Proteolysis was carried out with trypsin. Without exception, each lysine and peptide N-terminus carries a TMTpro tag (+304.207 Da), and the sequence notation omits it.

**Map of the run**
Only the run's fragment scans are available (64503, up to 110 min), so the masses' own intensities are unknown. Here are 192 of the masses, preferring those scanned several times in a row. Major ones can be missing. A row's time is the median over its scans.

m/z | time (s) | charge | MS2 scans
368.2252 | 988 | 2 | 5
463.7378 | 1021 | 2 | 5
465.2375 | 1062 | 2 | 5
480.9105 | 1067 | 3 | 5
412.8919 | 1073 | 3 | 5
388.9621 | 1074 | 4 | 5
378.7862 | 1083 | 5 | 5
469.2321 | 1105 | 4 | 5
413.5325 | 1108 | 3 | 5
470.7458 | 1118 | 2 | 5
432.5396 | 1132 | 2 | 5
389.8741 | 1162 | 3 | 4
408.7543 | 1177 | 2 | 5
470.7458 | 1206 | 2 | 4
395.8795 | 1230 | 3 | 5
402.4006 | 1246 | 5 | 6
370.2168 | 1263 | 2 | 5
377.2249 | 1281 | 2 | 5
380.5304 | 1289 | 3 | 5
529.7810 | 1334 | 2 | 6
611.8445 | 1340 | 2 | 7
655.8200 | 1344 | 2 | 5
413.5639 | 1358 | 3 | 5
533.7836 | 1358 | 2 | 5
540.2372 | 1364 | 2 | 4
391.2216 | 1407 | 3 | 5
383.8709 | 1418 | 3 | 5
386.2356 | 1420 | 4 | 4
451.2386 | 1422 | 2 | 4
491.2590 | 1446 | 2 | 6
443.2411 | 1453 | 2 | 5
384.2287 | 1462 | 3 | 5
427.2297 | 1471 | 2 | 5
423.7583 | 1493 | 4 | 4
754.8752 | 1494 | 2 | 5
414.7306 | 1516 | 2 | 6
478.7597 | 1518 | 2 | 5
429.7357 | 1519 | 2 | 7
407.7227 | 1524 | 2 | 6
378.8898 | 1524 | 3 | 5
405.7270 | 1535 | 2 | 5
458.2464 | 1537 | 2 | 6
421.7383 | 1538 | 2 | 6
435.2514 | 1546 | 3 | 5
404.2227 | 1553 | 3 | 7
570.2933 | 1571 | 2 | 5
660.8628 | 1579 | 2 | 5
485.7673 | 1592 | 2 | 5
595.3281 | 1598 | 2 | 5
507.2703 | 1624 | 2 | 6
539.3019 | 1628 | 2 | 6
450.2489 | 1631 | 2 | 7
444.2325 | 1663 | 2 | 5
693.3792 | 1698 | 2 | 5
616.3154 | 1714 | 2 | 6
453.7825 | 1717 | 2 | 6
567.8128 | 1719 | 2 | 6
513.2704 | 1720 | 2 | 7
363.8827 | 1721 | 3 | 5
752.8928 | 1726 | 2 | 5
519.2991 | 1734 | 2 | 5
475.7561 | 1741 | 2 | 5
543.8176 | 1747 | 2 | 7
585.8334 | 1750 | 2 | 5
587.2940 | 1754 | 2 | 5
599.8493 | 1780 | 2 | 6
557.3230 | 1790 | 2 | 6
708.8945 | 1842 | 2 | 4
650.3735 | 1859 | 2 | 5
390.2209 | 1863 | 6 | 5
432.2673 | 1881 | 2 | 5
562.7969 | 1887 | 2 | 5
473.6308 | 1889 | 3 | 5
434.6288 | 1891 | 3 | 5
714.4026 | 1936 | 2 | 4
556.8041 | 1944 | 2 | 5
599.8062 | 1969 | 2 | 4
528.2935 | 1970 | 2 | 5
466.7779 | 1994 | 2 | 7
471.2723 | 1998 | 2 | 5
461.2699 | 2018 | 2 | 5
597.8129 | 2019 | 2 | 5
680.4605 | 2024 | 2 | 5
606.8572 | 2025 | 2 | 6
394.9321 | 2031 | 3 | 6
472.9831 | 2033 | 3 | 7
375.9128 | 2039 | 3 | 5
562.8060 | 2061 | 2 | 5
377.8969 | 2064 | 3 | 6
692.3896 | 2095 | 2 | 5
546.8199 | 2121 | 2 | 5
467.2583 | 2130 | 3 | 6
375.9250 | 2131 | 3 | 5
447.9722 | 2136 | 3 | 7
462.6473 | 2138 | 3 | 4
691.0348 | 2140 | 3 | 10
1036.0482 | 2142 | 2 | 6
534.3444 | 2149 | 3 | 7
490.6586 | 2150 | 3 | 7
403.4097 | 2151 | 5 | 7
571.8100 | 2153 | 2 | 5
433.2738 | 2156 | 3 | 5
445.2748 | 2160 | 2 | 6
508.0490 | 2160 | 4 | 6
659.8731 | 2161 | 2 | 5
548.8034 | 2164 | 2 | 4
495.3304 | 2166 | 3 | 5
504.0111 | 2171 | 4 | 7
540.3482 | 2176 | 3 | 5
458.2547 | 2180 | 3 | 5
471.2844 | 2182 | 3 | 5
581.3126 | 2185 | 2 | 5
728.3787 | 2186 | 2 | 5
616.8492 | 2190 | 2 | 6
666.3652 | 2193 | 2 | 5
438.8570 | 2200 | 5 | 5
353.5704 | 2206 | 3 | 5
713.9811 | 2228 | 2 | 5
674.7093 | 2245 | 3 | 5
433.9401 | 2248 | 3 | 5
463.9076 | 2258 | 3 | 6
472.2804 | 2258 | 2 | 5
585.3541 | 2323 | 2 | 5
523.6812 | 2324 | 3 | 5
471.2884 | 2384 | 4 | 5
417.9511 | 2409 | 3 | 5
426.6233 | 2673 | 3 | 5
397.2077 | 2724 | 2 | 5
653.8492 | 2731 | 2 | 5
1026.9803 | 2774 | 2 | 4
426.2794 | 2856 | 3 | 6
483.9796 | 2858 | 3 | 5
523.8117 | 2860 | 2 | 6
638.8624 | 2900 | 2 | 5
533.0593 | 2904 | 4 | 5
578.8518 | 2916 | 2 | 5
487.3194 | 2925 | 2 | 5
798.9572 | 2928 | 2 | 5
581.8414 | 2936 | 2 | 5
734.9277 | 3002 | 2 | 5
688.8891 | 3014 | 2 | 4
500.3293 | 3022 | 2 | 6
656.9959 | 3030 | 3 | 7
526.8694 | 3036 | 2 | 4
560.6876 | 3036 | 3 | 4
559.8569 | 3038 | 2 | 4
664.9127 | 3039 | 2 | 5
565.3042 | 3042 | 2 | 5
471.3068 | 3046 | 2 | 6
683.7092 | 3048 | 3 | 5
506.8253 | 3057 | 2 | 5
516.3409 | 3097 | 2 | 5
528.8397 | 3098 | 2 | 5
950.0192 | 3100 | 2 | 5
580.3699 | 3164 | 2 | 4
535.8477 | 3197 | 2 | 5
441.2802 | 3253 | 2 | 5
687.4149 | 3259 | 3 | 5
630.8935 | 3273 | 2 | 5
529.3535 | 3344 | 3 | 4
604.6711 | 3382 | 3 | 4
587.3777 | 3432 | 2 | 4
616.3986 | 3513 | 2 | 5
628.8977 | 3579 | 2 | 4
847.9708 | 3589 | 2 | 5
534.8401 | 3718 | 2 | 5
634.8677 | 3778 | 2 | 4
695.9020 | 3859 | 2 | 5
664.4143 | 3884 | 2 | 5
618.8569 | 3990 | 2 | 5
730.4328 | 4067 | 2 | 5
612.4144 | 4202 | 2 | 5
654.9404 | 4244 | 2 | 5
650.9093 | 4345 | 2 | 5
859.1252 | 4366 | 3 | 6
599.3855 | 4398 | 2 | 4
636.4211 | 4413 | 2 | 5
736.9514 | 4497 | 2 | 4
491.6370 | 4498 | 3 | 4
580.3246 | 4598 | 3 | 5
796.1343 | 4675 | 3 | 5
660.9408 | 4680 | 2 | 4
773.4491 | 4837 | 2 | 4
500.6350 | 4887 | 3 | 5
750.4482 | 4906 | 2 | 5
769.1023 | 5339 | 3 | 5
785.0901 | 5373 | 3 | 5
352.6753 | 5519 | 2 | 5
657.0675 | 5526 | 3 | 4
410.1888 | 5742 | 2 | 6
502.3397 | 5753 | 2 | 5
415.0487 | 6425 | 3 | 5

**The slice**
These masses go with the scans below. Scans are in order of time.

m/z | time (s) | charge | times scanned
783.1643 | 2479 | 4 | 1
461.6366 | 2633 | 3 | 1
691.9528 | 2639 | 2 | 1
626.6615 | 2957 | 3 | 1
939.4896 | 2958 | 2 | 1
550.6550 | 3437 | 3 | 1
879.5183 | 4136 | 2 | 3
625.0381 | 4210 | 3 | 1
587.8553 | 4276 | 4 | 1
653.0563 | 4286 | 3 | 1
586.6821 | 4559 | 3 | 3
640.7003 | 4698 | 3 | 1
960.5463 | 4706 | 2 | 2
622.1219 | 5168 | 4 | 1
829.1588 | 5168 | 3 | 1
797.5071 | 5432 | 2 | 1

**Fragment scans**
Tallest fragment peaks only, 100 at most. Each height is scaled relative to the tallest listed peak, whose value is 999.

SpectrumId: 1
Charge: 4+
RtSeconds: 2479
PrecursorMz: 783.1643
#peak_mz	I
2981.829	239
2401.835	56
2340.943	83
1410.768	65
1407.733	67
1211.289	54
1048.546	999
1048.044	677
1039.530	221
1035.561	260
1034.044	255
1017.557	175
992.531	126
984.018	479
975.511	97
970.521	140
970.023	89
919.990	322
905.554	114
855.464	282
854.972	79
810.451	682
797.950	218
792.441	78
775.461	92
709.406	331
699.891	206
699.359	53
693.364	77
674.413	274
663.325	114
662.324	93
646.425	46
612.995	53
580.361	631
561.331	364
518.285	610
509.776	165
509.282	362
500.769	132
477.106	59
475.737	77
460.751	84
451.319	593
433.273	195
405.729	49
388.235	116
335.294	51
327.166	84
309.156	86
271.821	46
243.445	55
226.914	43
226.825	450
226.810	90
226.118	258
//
Assignment: QQITQNPQRPVN(deam)EQQPQTEEK, 95%
Annotation:
| m/z | ion |
|---|---|
| 451.32 | y(1) |
| 580.36 | y(2) |
| 709.41 | y(3) |
| 810.45 | y(4) |
| 405.73 | y(4)(2+) |
| 1035.56 | y(6) |
| 518.29 | y(6)(2+) |
| 433.27 | b(1) |
| 561.33 | b(2) |
| 674.41 | b(3) |
| 775.46 | b(4) |
| 1017.56 | b(6) |
| 699.89 | b(9)(2+) |
| 797.95 | b(11)(2+) |
| 855.46 | b(12)(2+) |
| 919.99 | b(13)(2+) |
| 984.02 | b(14)(2+) |
| 1048.04 | b(15)(2+) |
| 792.44 | y(4)-H2O |
| 460.75 | y(5)-H2O(2+) |
| 509.28 | y(6)-H2O(2+) |
| 509.78 | y(6)-NH3(2+) |
| 1039.53 | b(15)-NH3(2+) |
| 646.43 | a(3) |
| 226.12 | internal-PQ |
| 309.16 | internal-PQT-H2O |
| 327.17 | internal-PQT |
| 693.36 | internal-PQRPVN(deam) |
| 1048.55 | b(15)(2+) M+1 |

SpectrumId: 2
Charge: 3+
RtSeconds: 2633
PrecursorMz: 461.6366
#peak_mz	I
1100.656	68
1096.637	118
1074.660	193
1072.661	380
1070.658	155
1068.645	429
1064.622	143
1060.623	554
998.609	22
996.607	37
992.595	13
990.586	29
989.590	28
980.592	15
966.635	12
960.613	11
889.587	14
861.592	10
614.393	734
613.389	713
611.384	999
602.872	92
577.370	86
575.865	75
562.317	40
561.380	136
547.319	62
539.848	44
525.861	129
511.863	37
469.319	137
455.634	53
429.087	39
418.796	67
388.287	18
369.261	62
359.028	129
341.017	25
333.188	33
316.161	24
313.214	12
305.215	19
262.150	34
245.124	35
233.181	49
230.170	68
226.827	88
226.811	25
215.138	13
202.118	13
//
Assignment: KVTLASR, 90%
Annotation:
| m/z | ion |
|---|---|
| 262.15 | y(2) |
| 333.19 | y(3) |
| 547.32 | y(5) |
| 369.26 | b(1)(2+) |
| 418.80 | b(2)(2+) |
| 469.32 | b(3)(2+) |
| 525.86 | b(4)(2+) |
| 561.38 | b(5)(2+) |
| 245.12 | y(2)-NH3 |
| 316.16 | y(3)-NH3 |
| 455.63 | precursor-H2O(3+) |
| 305.22 | tag ion |

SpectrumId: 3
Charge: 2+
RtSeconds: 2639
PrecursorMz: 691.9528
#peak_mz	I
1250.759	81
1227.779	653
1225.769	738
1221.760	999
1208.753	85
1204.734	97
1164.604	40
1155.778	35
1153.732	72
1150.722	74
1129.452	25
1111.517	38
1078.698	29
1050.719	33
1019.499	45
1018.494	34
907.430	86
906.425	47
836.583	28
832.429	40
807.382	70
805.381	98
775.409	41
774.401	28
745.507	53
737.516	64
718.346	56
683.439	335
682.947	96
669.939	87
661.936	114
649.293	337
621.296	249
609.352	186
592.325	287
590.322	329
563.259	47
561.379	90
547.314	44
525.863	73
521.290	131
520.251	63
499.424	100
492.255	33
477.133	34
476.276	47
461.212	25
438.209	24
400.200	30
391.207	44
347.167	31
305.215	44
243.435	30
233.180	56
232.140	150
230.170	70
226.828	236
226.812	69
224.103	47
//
Same neutral mass as scan 2, in a different charge state and at about the same time. The peaks in common include scan 2's b(4)(2+), b(5)(2+) and y(5).
Assignment: KVTLASR, 90%
Annotation:
| m/z | ion |
|---|---|
| 547.31 | y(5) |
| 737.52 | b(1) |
| 836.58 | b(2) |
| 1050.72 | b(4) |
| 525.86 | b(4)(2+) |
| 561.38 | b(5)(2+) |
| 682.95 | precursor-H2O(2+) |
| 683.44 | precursor-NH3(2+) |
| 305.22 | tag ion |

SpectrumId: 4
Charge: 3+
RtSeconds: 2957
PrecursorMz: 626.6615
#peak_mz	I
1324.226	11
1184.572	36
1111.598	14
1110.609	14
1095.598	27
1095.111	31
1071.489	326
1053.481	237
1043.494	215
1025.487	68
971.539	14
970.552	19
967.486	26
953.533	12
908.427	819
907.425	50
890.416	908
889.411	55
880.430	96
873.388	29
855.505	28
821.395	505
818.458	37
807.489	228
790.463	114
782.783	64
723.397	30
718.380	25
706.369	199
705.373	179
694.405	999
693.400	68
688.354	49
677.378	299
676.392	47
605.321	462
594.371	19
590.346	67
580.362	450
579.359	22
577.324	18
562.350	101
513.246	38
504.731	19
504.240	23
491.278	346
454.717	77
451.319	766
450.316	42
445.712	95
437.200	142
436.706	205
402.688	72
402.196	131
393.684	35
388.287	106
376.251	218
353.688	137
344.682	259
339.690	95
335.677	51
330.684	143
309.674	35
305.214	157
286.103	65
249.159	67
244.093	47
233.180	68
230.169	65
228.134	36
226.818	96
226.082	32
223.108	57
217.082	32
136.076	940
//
Assignment: ADNTDSYINEK, 99%
Annotation:
| m/z | ion |
|---|---|
| 451.32 | y(1) |
| 580.36 | y(2) |
| 694.41 | y(3) |
| 807.49 | y(4) |
| 970.55 | y(5) |
| 376.25 | b(1) |
| 491.28 | b(2) |
| 605.32 | b(3) |
| 706.37 | b(4) |
| 821.40 | b(5) |
| 908.43 | b(6) |
| 1071.49 | b(7) |
| 1184.57 | b(8) |
| 562.35 | y(2)-H2O |
| 676.39 | y(3)-H2O |
| 677.38 | y(3)-NH3 |
| 790.46 | y(4)-NH3 |
| 953.53 | y(5)-NH3 |
| 688.35 | b(4)-H2O |
| 890.42 | b(6)-H2O |
| 1053.48 | b(7)-H2O |
| 577.32 | a(3) |
| 880.43 | a(6) |
| 1043.49 | a(7) |
| 217.08 | internal-TD |
| 226.08 | internal-NE-H2O |
| 228.13 | internal-IN |
| 244.09 | internal-NE |
| 136.08 | Y immonium |
| 305.21 | tag ion |

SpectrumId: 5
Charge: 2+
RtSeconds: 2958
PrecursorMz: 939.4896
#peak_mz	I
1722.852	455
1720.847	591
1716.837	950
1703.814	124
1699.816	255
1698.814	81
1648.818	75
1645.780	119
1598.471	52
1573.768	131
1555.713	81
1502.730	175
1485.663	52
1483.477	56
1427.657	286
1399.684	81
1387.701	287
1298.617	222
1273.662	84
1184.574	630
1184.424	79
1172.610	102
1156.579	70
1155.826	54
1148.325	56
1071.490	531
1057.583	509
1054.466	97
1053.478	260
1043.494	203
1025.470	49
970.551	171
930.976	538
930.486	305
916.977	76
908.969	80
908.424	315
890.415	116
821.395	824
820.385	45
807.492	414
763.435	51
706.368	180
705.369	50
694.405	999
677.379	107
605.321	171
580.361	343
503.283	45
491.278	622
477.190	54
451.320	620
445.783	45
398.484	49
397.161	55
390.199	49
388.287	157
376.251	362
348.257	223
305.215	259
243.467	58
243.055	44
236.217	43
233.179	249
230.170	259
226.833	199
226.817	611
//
Same neutral mass as scan 4, at another charge and at about the same time. Recurring here: scan 4's b(6), b(7), b(8), y(1), y(2), y(3), y(4) and y(5).
Assignment: ADNTDSYINEK, 99%
Annotation:
| m/z | ion |
|---|---|
| 451.32 | y(1) |
| 580.36 | y(2) |
| 694.41 | y(3) |
| 807.49 | y(4) |
| 970.55 | y(5) |
| 1057.58 | y(6) |
| 1172.61 | y(7) |
| 1273.66 | y(8) |
| 1387.70 | y(9) |
| 1502.73 | y(10) |
| 376.25 | b(1) |
| 491.28 | b(2) |
| 605.32 | b(3) |
| 706.37 | b(4) |
| 821.40 | b(5) |
| 908.42 | b(6) |
| 1071.49 | b(7) |
| 1184.57 | b(8) |
| 1298.62 | b(9) |
| 1427.66 | b(10) |
| 677.38 | y(3)-NH3 |
| 890.42 | b(6)-H2O |
| 1053.48 | b(7)-H2O |
| 1054.47 | b(7)-NH3 |
| 348.26 | a(1) |
| 1043.49 | a(7) |
| 1156.58 | a(8) |
| 930.49 | precursor-H2O(2+) |
| 930.98 | precursor-NH3(2+) |
| 305.22 | tag ion |

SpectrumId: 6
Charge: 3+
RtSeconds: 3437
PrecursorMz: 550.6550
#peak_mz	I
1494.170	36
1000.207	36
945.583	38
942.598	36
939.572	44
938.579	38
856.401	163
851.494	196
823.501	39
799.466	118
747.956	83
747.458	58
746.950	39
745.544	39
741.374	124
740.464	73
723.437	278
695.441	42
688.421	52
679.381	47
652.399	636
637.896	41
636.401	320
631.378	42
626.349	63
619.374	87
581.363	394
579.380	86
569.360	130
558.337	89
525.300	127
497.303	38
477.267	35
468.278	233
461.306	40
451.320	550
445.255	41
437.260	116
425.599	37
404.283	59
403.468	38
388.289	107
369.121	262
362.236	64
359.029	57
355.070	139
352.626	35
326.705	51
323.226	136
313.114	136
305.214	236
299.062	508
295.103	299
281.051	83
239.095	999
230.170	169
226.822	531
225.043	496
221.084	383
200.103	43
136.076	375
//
Assignment: YLAAQYGQK, 99%
Annotation:
| m/z | ion |
|---|---|
| 451.32 | y(1) |
| 579.38 | y(2) |
| 636.40 | y(3) |
| 799.47 | y(4) |
| 468.28 | b(1) |
| 581.36 | b(2) |
| 652.40 | b(3) |
| 723.44 | b(4) |
| 851.49 | b(5) |
| 619.37 | y(3)-NH3 |
| 695.44 | a(4) |
| 823.50 | a(5) |
| 136.08 | Y immonium |
| 305.21 | tag ion |

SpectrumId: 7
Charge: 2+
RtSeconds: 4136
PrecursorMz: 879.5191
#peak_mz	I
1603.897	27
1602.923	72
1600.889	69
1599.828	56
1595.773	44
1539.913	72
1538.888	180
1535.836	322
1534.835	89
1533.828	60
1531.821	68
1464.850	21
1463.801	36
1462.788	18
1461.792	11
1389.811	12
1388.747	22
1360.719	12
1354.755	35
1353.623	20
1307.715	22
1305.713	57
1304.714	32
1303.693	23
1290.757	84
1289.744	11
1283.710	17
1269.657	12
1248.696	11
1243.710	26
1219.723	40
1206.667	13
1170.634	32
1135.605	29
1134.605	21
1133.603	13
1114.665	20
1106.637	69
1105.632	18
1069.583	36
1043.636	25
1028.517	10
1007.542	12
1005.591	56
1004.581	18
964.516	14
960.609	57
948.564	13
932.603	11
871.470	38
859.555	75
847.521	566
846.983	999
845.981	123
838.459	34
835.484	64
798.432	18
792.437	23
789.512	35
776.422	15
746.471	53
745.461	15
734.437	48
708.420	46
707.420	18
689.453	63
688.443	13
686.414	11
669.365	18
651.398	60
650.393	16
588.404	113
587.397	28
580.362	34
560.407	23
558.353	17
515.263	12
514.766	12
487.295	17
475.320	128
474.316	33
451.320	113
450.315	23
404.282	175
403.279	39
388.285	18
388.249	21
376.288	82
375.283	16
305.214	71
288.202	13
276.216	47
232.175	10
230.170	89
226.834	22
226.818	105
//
Assignment: VALTGLTM(ox)AEK, 99%
Annotation:
| m/z | ion |
|---|---|
| 451.32 | y(1) |
| 580.36 | y(2) |
| 651.40 | y(3) |
| 798.43 | y(4) |
| 1069.58 | y(7) |
| 1170.63 | y(8) |
| 1283.71 | y(9) |
| 1354.76 | y(10) |
| 404.28 | b(1) |
| 475.32 | b(2) |
| 588.40 | b(3) |
| 689.45 | b(4) |
| 746.47 | b(5) |
| 859.56 | b(6) |
| 960.61 | b(7) |
| 1307.72 | b(10) |
| 734.44 | y(4)-CH4SO |
| 835.48 | y(5)-CH4SO |
| 948.56 | y(6)-CH4SO |
| 1005.59 | y(7)-CH4SO |
| 1106.64 | y(8)-CH4SO |
| 1219.72 | y(9)-CH4SO |
| 1290.76 | y(10)-CH4SO |
| 669.37 | y(10)-NH3(2+) |
| 1043.64 | b(8)-CH4SO |
| 376.29 | a(1) |
| 560.41 | a(3) |
| 932.60 | a(7) |
| 847.52 | precursor-CH4SO(2+) |
| 305.21 | tag ion |

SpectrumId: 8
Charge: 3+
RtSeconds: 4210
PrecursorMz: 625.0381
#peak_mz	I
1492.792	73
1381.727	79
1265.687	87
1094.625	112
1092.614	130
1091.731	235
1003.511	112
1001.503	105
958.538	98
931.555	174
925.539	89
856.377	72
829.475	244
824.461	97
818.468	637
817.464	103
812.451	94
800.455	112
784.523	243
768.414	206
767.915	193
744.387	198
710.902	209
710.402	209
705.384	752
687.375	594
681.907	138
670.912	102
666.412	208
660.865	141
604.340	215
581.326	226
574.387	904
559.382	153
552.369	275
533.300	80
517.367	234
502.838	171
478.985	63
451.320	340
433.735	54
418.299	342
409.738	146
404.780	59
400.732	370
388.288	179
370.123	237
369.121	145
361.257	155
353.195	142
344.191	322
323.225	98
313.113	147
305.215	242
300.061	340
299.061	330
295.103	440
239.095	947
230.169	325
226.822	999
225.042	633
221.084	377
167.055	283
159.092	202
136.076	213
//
Assignment: GNGATILLYNTK, 99%
Annotation:
| m/z | ion |
|---|---|
| 451.32 | y(1) |
| 552.37 | y(2) |
| 666.41 | y(3) |
| 829.48 | y(4) |
| 670.91 | y(9)(2+) |
| 533.30 | b(3) |
| 604.34 | b(4) |
| 705.38 | b(5) |
| 818.47 | b(6) |
| 931.56 | b(7) |
| 812.45 | y(4)-NH3 |
| 925.54 | y(5)-NH3 |
| 687.38 | b(5)-H2O |
| 800.46 | b(6)-H2O |
| 136.08 | Y immonium |
| 305.22 | tag ion |

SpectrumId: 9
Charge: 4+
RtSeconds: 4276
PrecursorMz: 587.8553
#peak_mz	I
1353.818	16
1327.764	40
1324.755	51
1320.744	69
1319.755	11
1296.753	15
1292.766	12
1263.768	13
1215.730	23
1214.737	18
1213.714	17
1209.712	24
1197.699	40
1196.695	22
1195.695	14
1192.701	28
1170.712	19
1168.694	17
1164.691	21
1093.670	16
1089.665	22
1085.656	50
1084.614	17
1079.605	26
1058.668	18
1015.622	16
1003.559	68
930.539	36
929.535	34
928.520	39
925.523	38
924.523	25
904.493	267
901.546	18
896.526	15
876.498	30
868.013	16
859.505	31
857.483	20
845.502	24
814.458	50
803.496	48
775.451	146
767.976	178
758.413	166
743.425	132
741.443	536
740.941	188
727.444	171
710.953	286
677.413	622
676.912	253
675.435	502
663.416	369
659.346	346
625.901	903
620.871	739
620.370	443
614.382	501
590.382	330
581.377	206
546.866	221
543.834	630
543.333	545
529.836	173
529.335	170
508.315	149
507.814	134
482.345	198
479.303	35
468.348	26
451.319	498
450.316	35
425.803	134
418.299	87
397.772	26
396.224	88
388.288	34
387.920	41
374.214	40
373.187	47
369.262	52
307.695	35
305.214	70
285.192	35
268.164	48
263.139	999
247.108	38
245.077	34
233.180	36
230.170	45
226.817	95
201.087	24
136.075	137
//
Assignment: KLIESAVANAEYK, 99%
Annotation:
| m/z | ion |
|---|---|
| 451.32 | y(1) |
| 614.38 | y(2) |
| 307.70 | y(2)(2+) |
| 743.43 | y(3) |
| 814.46 | y(4) |
| 369.26 | b(1)(2+) |
| 425.80 | b(2)(2+) |
| 482.35 | b(3)(2+) |
| 546.87 | b(4)(2+) |
| 590.38 | b(5)(2+) |
| 625.90 | b(6)(2+) |
| 675.44 | b(7)(2+) |
| 710.95 | b(8)(2+) |
| 767.98 | b(9)(2+) |
| 803.50 | b(10)(2+) |
| 868.01 | b(11)(2+) |
| 581.38 | b(5)-H2O(2+) |
| 859.51 | b(11)-NH3(2+) |
| 136.08 | Y immonium |
| 305.21 | tag ion |
Another precursor seems to contribute: ILEDEVVGVEAQR [z=3] - y(3) 374.21, y(6) 659.35, y(7) 758.41, b(4) 775.45, y(8) 857.48, b(5) 904.49, b(6) 1003.56

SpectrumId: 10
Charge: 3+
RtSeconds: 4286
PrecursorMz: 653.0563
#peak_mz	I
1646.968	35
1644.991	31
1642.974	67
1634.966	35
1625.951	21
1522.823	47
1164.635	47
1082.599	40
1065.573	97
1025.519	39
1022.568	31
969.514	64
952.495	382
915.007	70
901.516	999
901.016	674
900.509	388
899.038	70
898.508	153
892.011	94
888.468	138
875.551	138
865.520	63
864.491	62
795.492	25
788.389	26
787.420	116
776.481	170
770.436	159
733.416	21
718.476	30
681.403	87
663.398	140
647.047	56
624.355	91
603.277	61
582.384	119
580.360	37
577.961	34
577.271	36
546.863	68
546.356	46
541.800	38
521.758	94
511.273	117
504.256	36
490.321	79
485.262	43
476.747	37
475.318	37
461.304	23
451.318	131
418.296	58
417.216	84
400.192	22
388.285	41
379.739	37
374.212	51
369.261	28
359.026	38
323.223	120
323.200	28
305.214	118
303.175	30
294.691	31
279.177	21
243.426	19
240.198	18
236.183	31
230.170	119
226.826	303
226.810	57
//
Assignment: LGSTLVIPLRGENQR, 99%
Annotation:
| m/z | ion |
|---|---|
| 303.18 | y(2) |
| 417.22 | y(3) |
| 603.28 | y(5) |
| 969.51 | y(8) |
| 485.26 | y(8)(2+) |
| 1082.60 | y(9) |
| 541.80 | y(9)(2+) |
| 770.44 | y(14)(2+) |
| 418.30 | b(1) |
| 475.32 | b(2) |
| 663.40 | b(4) |
| 776.48 | b(5) |
| 875.55 | b(6) |
| 892.01 | b(14)(2+) |
| 400.19 | y(3)-NH3 |
| 952.50 | y(8)-NH3 |
| 476.75 | y(8)-NH3(2+) |
| 1065.57 | y(9)-NH3 |
| 1164.64 | y(10)-NH3 |
| 733.42 | y(13)-NH3(2+) |
| 1522.82 | y(14)-NH3 |
| 647.05 | precursor-H2O(3+) |
| 305.21 | tag ion |

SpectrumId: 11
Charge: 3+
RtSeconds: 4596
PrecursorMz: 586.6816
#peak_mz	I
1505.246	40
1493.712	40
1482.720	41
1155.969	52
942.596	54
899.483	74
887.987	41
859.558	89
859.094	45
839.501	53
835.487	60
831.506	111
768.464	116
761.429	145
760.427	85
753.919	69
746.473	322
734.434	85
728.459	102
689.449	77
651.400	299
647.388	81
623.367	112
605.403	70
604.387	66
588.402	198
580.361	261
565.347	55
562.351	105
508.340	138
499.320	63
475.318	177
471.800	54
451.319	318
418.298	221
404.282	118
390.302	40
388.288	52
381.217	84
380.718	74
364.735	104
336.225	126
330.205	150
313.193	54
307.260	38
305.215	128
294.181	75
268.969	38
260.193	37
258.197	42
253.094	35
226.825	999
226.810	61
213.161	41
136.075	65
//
The same neutral mass as scan 7, at another charge, but 8 min later. Recurring here: that scan's b(2), b(3), b(4), b(5), b(6), y(1), y(2) and y(3).
Assignment: VALTGLTM(ox)AEK, 99%
Annotation:
| m/z | ion |
|---|---|
| 451.32 | y(1) |
| 580.36 | y(2) |
| 651.40 | y(3) |
| 899.48 | y(5) |
| 404.28 | b(1) |
| 475.32 | b(2) |
| 588.40 | b(3) |
| 689.45 | b(4) |
| 746.47 | b(5) |
| 859.56 | b(6) |
| 562.35 | y(2)-H2O |
| 734.43 | y(4)-CH4SO |
| 835.49 | y(5)-CH4SO |
| 728.46 | b(5)-H2O |
| 942.60 | b(7)-H2O |
| 565.35 | precursor-CH4SO(3+) |
| 305.22 | tag ion |

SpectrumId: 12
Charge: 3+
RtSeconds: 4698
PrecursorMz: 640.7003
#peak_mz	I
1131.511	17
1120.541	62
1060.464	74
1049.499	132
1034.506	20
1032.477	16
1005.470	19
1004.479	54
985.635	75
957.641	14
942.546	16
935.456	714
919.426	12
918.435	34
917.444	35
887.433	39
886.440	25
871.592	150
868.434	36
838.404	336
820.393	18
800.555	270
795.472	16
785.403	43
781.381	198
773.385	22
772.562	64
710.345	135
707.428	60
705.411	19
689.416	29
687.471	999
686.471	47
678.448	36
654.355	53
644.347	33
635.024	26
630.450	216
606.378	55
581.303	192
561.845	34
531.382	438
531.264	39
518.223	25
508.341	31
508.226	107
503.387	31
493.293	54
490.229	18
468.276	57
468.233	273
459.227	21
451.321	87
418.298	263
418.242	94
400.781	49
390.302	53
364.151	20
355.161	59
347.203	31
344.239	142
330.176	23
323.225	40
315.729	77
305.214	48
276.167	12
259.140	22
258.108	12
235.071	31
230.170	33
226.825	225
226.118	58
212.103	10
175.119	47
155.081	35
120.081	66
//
Assignment: LIVGLANPGAEYAATR, 99%
Annotation:
| m/z | ion |
|---|---|
| 175.12 | y(1) |
| 276.17 | y(2) |
| 347.20 | y(3) |
| 418.24 | y(4) |
| 581.30 | y(5) |
| 710.35 | y(6) |
| 781.38 | y(7) |
| 838.40 | y(8) |
| 935.46 | y(9) |
| 468.23 | y(9)(2+) |
| 1049.50 | y(10) |
| 1120.54 | y(11) |
| 418.30 | b(1) |
| 531.38 | b(2) |
| 630.45 | b(3) |
| 687.47 | b(4) |
| 800.56 | b(5) |
| 871.59 | b(6) |
| 985.64 | b(7) |
| 259.14 | y(2)-NH3 |
| 330.18 | y(3)-NH3 |
| 820.39 | y(8)-H2O |
| 917.44 | y(9)-H2O |
| 918.44 | y(9)-NH3 |
| 459.23 | y(9)-H2O(2+) |
| 1032.48 | y(10)-NH3 |
| 390.30 | a(1) |
| 503.39 | a(2) |
| 772.56 | a(5) |
| 957.64 | a(7) |
| 635.02 | precursor-NH3(3+) |
| 155.08 | internal-PG |
| 212.10 | internal-NP |
| 226.12 | internal-PGA |
| 258.11 | internal-GAE |
| 355.16 | internal-PGAE |
| 364.15 | internal-AEY |
| 518.22 | internal-PGAEY |
| 305.21 | tag ion |

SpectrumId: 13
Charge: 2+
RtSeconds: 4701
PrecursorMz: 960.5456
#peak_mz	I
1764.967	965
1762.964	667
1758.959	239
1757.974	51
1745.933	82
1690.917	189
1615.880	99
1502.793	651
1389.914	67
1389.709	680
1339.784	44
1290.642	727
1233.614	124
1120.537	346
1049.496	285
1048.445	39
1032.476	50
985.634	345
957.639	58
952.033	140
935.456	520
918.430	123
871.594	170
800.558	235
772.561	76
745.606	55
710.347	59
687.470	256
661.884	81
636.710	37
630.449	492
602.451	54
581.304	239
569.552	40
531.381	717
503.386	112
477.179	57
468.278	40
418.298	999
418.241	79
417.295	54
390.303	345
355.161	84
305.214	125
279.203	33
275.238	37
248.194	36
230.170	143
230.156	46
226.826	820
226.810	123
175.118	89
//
The same neutral mass as scan 12, at another charge and at about the same time. Shared peaks include that scan's b(7), y(1), y(4), y(5), y(6), y(9), y(10) and y(11).
Assignment: LIVGLANPGAEYAATR, 99%
Annotation:
| m/z | ion |
|---|---|
| 175.12 | y(1) |
| 418.24 | y(4) |
| 581.30 | y(5) |
| 710.35 | y(6) |
| 935.46 | y(9) |
| 1049.50 | y(10) |
| 1120.54 | y(11) |
| 1233.61 | y(12) |
| 1290.64 | y(13) |
| 1389.71 | y(14) |
| 1502.79 | y(15) |
| 418.30 | b(1) |
| 531.38 | b(2) |
| 630.45 | b(3) |
| 687.47 | b(4) |
| 800.56 | b(5) |
| 871.59 | b(6) |
| 985.63 | b(7) |
| 1339.78 | b(11) |
| 918.43 | y(9)-NH3 |
| 1032.48 | y(10)-NH3 |
| 390.30 | a(1) |
| 503.39 | a(2) |
| 602.45 | a(3) |
| 772.56 | a(5) |
| 957.64 | a(7) |
| 952.03 | precursor-NH3(2+) |
| 355.16 | internal-PGAE |
| 305.21 | tag ion |

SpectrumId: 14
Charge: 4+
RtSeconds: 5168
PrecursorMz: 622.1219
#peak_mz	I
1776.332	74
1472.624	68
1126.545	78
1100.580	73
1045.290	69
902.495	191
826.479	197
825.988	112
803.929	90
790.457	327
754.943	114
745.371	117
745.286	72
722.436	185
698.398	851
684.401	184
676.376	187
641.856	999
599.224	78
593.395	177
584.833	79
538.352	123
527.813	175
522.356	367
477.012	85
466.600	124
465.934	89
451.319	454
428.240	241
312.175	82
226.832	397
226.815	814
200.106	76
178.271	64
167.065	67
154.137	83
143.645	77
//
Assignment: KEGMNNIIAAIEAAK, 99%
Annotation:
| m/z | ion |
|---|---|
| 451.32 | y(1) |
| 522.36 | y(2) |
| 593.40 | y(3) |
| 722.44 | y(4) |
| 527.81 | b(4)(2+) |
| 584.83 | b(5)(2+) |
| 641.86 | b(6)(2+) |
| 698.40 | b(7)(2+) |
| 754.94 | b(8)(2+) |
| 790.46 | b(9)(2+) |

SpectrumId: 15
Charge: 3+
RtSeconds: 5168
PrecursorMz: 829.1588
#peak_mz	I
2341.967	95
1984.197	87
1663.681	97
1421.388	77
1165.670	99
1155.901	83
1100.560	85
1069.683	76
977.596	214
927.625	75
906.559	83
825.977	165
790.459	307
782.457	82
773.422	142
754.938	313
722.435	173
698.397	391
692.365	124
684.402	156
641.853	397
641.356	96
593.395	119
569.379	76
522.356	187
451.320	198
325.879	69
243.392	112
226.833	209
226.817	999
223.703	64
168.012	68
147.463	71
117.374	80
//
Same neutral mass as scan 14, at another charge and at about the same time. Recurring here: that scan's b(6)(2+), b(7)(2+), b(8)(2+), b(9)(2+), y(1), y(2), y(3) and y(4).
Assignment: KEGMNNIIAAIEAAK, 99%
Annotation:
| m/z | ion |
|---|---|
| 451.32 | y(1) |
| 522.36 | y(2) |
| 593.40 | y(3) |
| 722.44 | y(4) |
| 906.56 | y(6) |
| 977.60 | y(7) |
| 641.85 | b(6)(2+) |
| 698.40 | b(7)(2+) |
| 754.94 | b(8)(2+) |
| 790.46 | b(9)(2+) |
| 825.98 | b(10)(2+) |

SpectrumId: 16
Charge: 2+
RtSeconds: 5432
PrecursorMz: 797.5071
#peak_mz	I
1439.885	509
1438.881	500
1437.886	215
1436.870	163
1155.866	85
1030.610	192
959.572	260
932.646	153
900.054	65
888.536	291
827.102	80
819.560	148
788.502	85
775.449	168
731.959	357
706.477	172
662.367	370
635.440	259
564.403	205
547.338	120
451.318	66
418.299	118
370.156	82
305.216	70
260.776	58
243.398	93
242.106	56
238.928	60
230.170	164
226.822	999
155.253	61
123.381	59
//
Assignment: LEDLLAAKL, 99%
Annotation:
| m/z | ion |
|---|---|
| 564.40 | y(2) |
| 635.44 | y(3) |
| 706.48 | y(4) |
| 819.56 | y(5) |
| 932.65 | y(6) |
| 418.30 | b(1) |
| 547.34 | b(2) |
| 662.37 | b(3) |
| 775.45 | b(4) |
| 888.54 | b(5) |
| 959.57 | b(6) |
| 1030.61 | b(7) |
| 731.96 | b(8)(2+) |
| 788.50 | precursor-H2O(2+) |
| 305.22 | tag ion |

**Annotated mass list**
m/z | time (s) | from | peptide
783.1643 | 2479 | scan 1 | QQITQNPQRPVN(deam)EQQPQTEEK
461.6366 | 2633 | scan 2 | KVTLASR
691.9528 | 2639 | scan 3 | KVTLASR
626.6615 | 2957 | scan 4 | ADNTDSYINEK
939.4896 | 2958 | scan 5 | ADNTDSYINEK
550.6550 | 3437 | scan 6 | YLAAQYGQK
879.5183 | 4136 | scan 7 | VALTGLTM(ox)AEK
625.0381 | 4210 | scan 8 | GNGATILLYNTK
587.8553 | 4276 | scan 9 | KLIESAVANAEYK
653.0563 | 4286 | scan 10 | LGSTLVIPLRGENQR
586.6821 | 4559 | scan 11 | VALTGLTM(ox)AEK
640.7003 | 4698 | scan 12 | LIVGLANPGAEYAATR
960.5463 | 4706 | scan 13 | LIVGLANPGAEYAATR
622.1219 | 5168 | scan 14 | KEGMNNIIAAIEAAK
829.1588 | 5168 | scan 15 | KEGMNNIIAAIEAAK
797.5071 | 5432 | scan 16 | LEDLLAAKL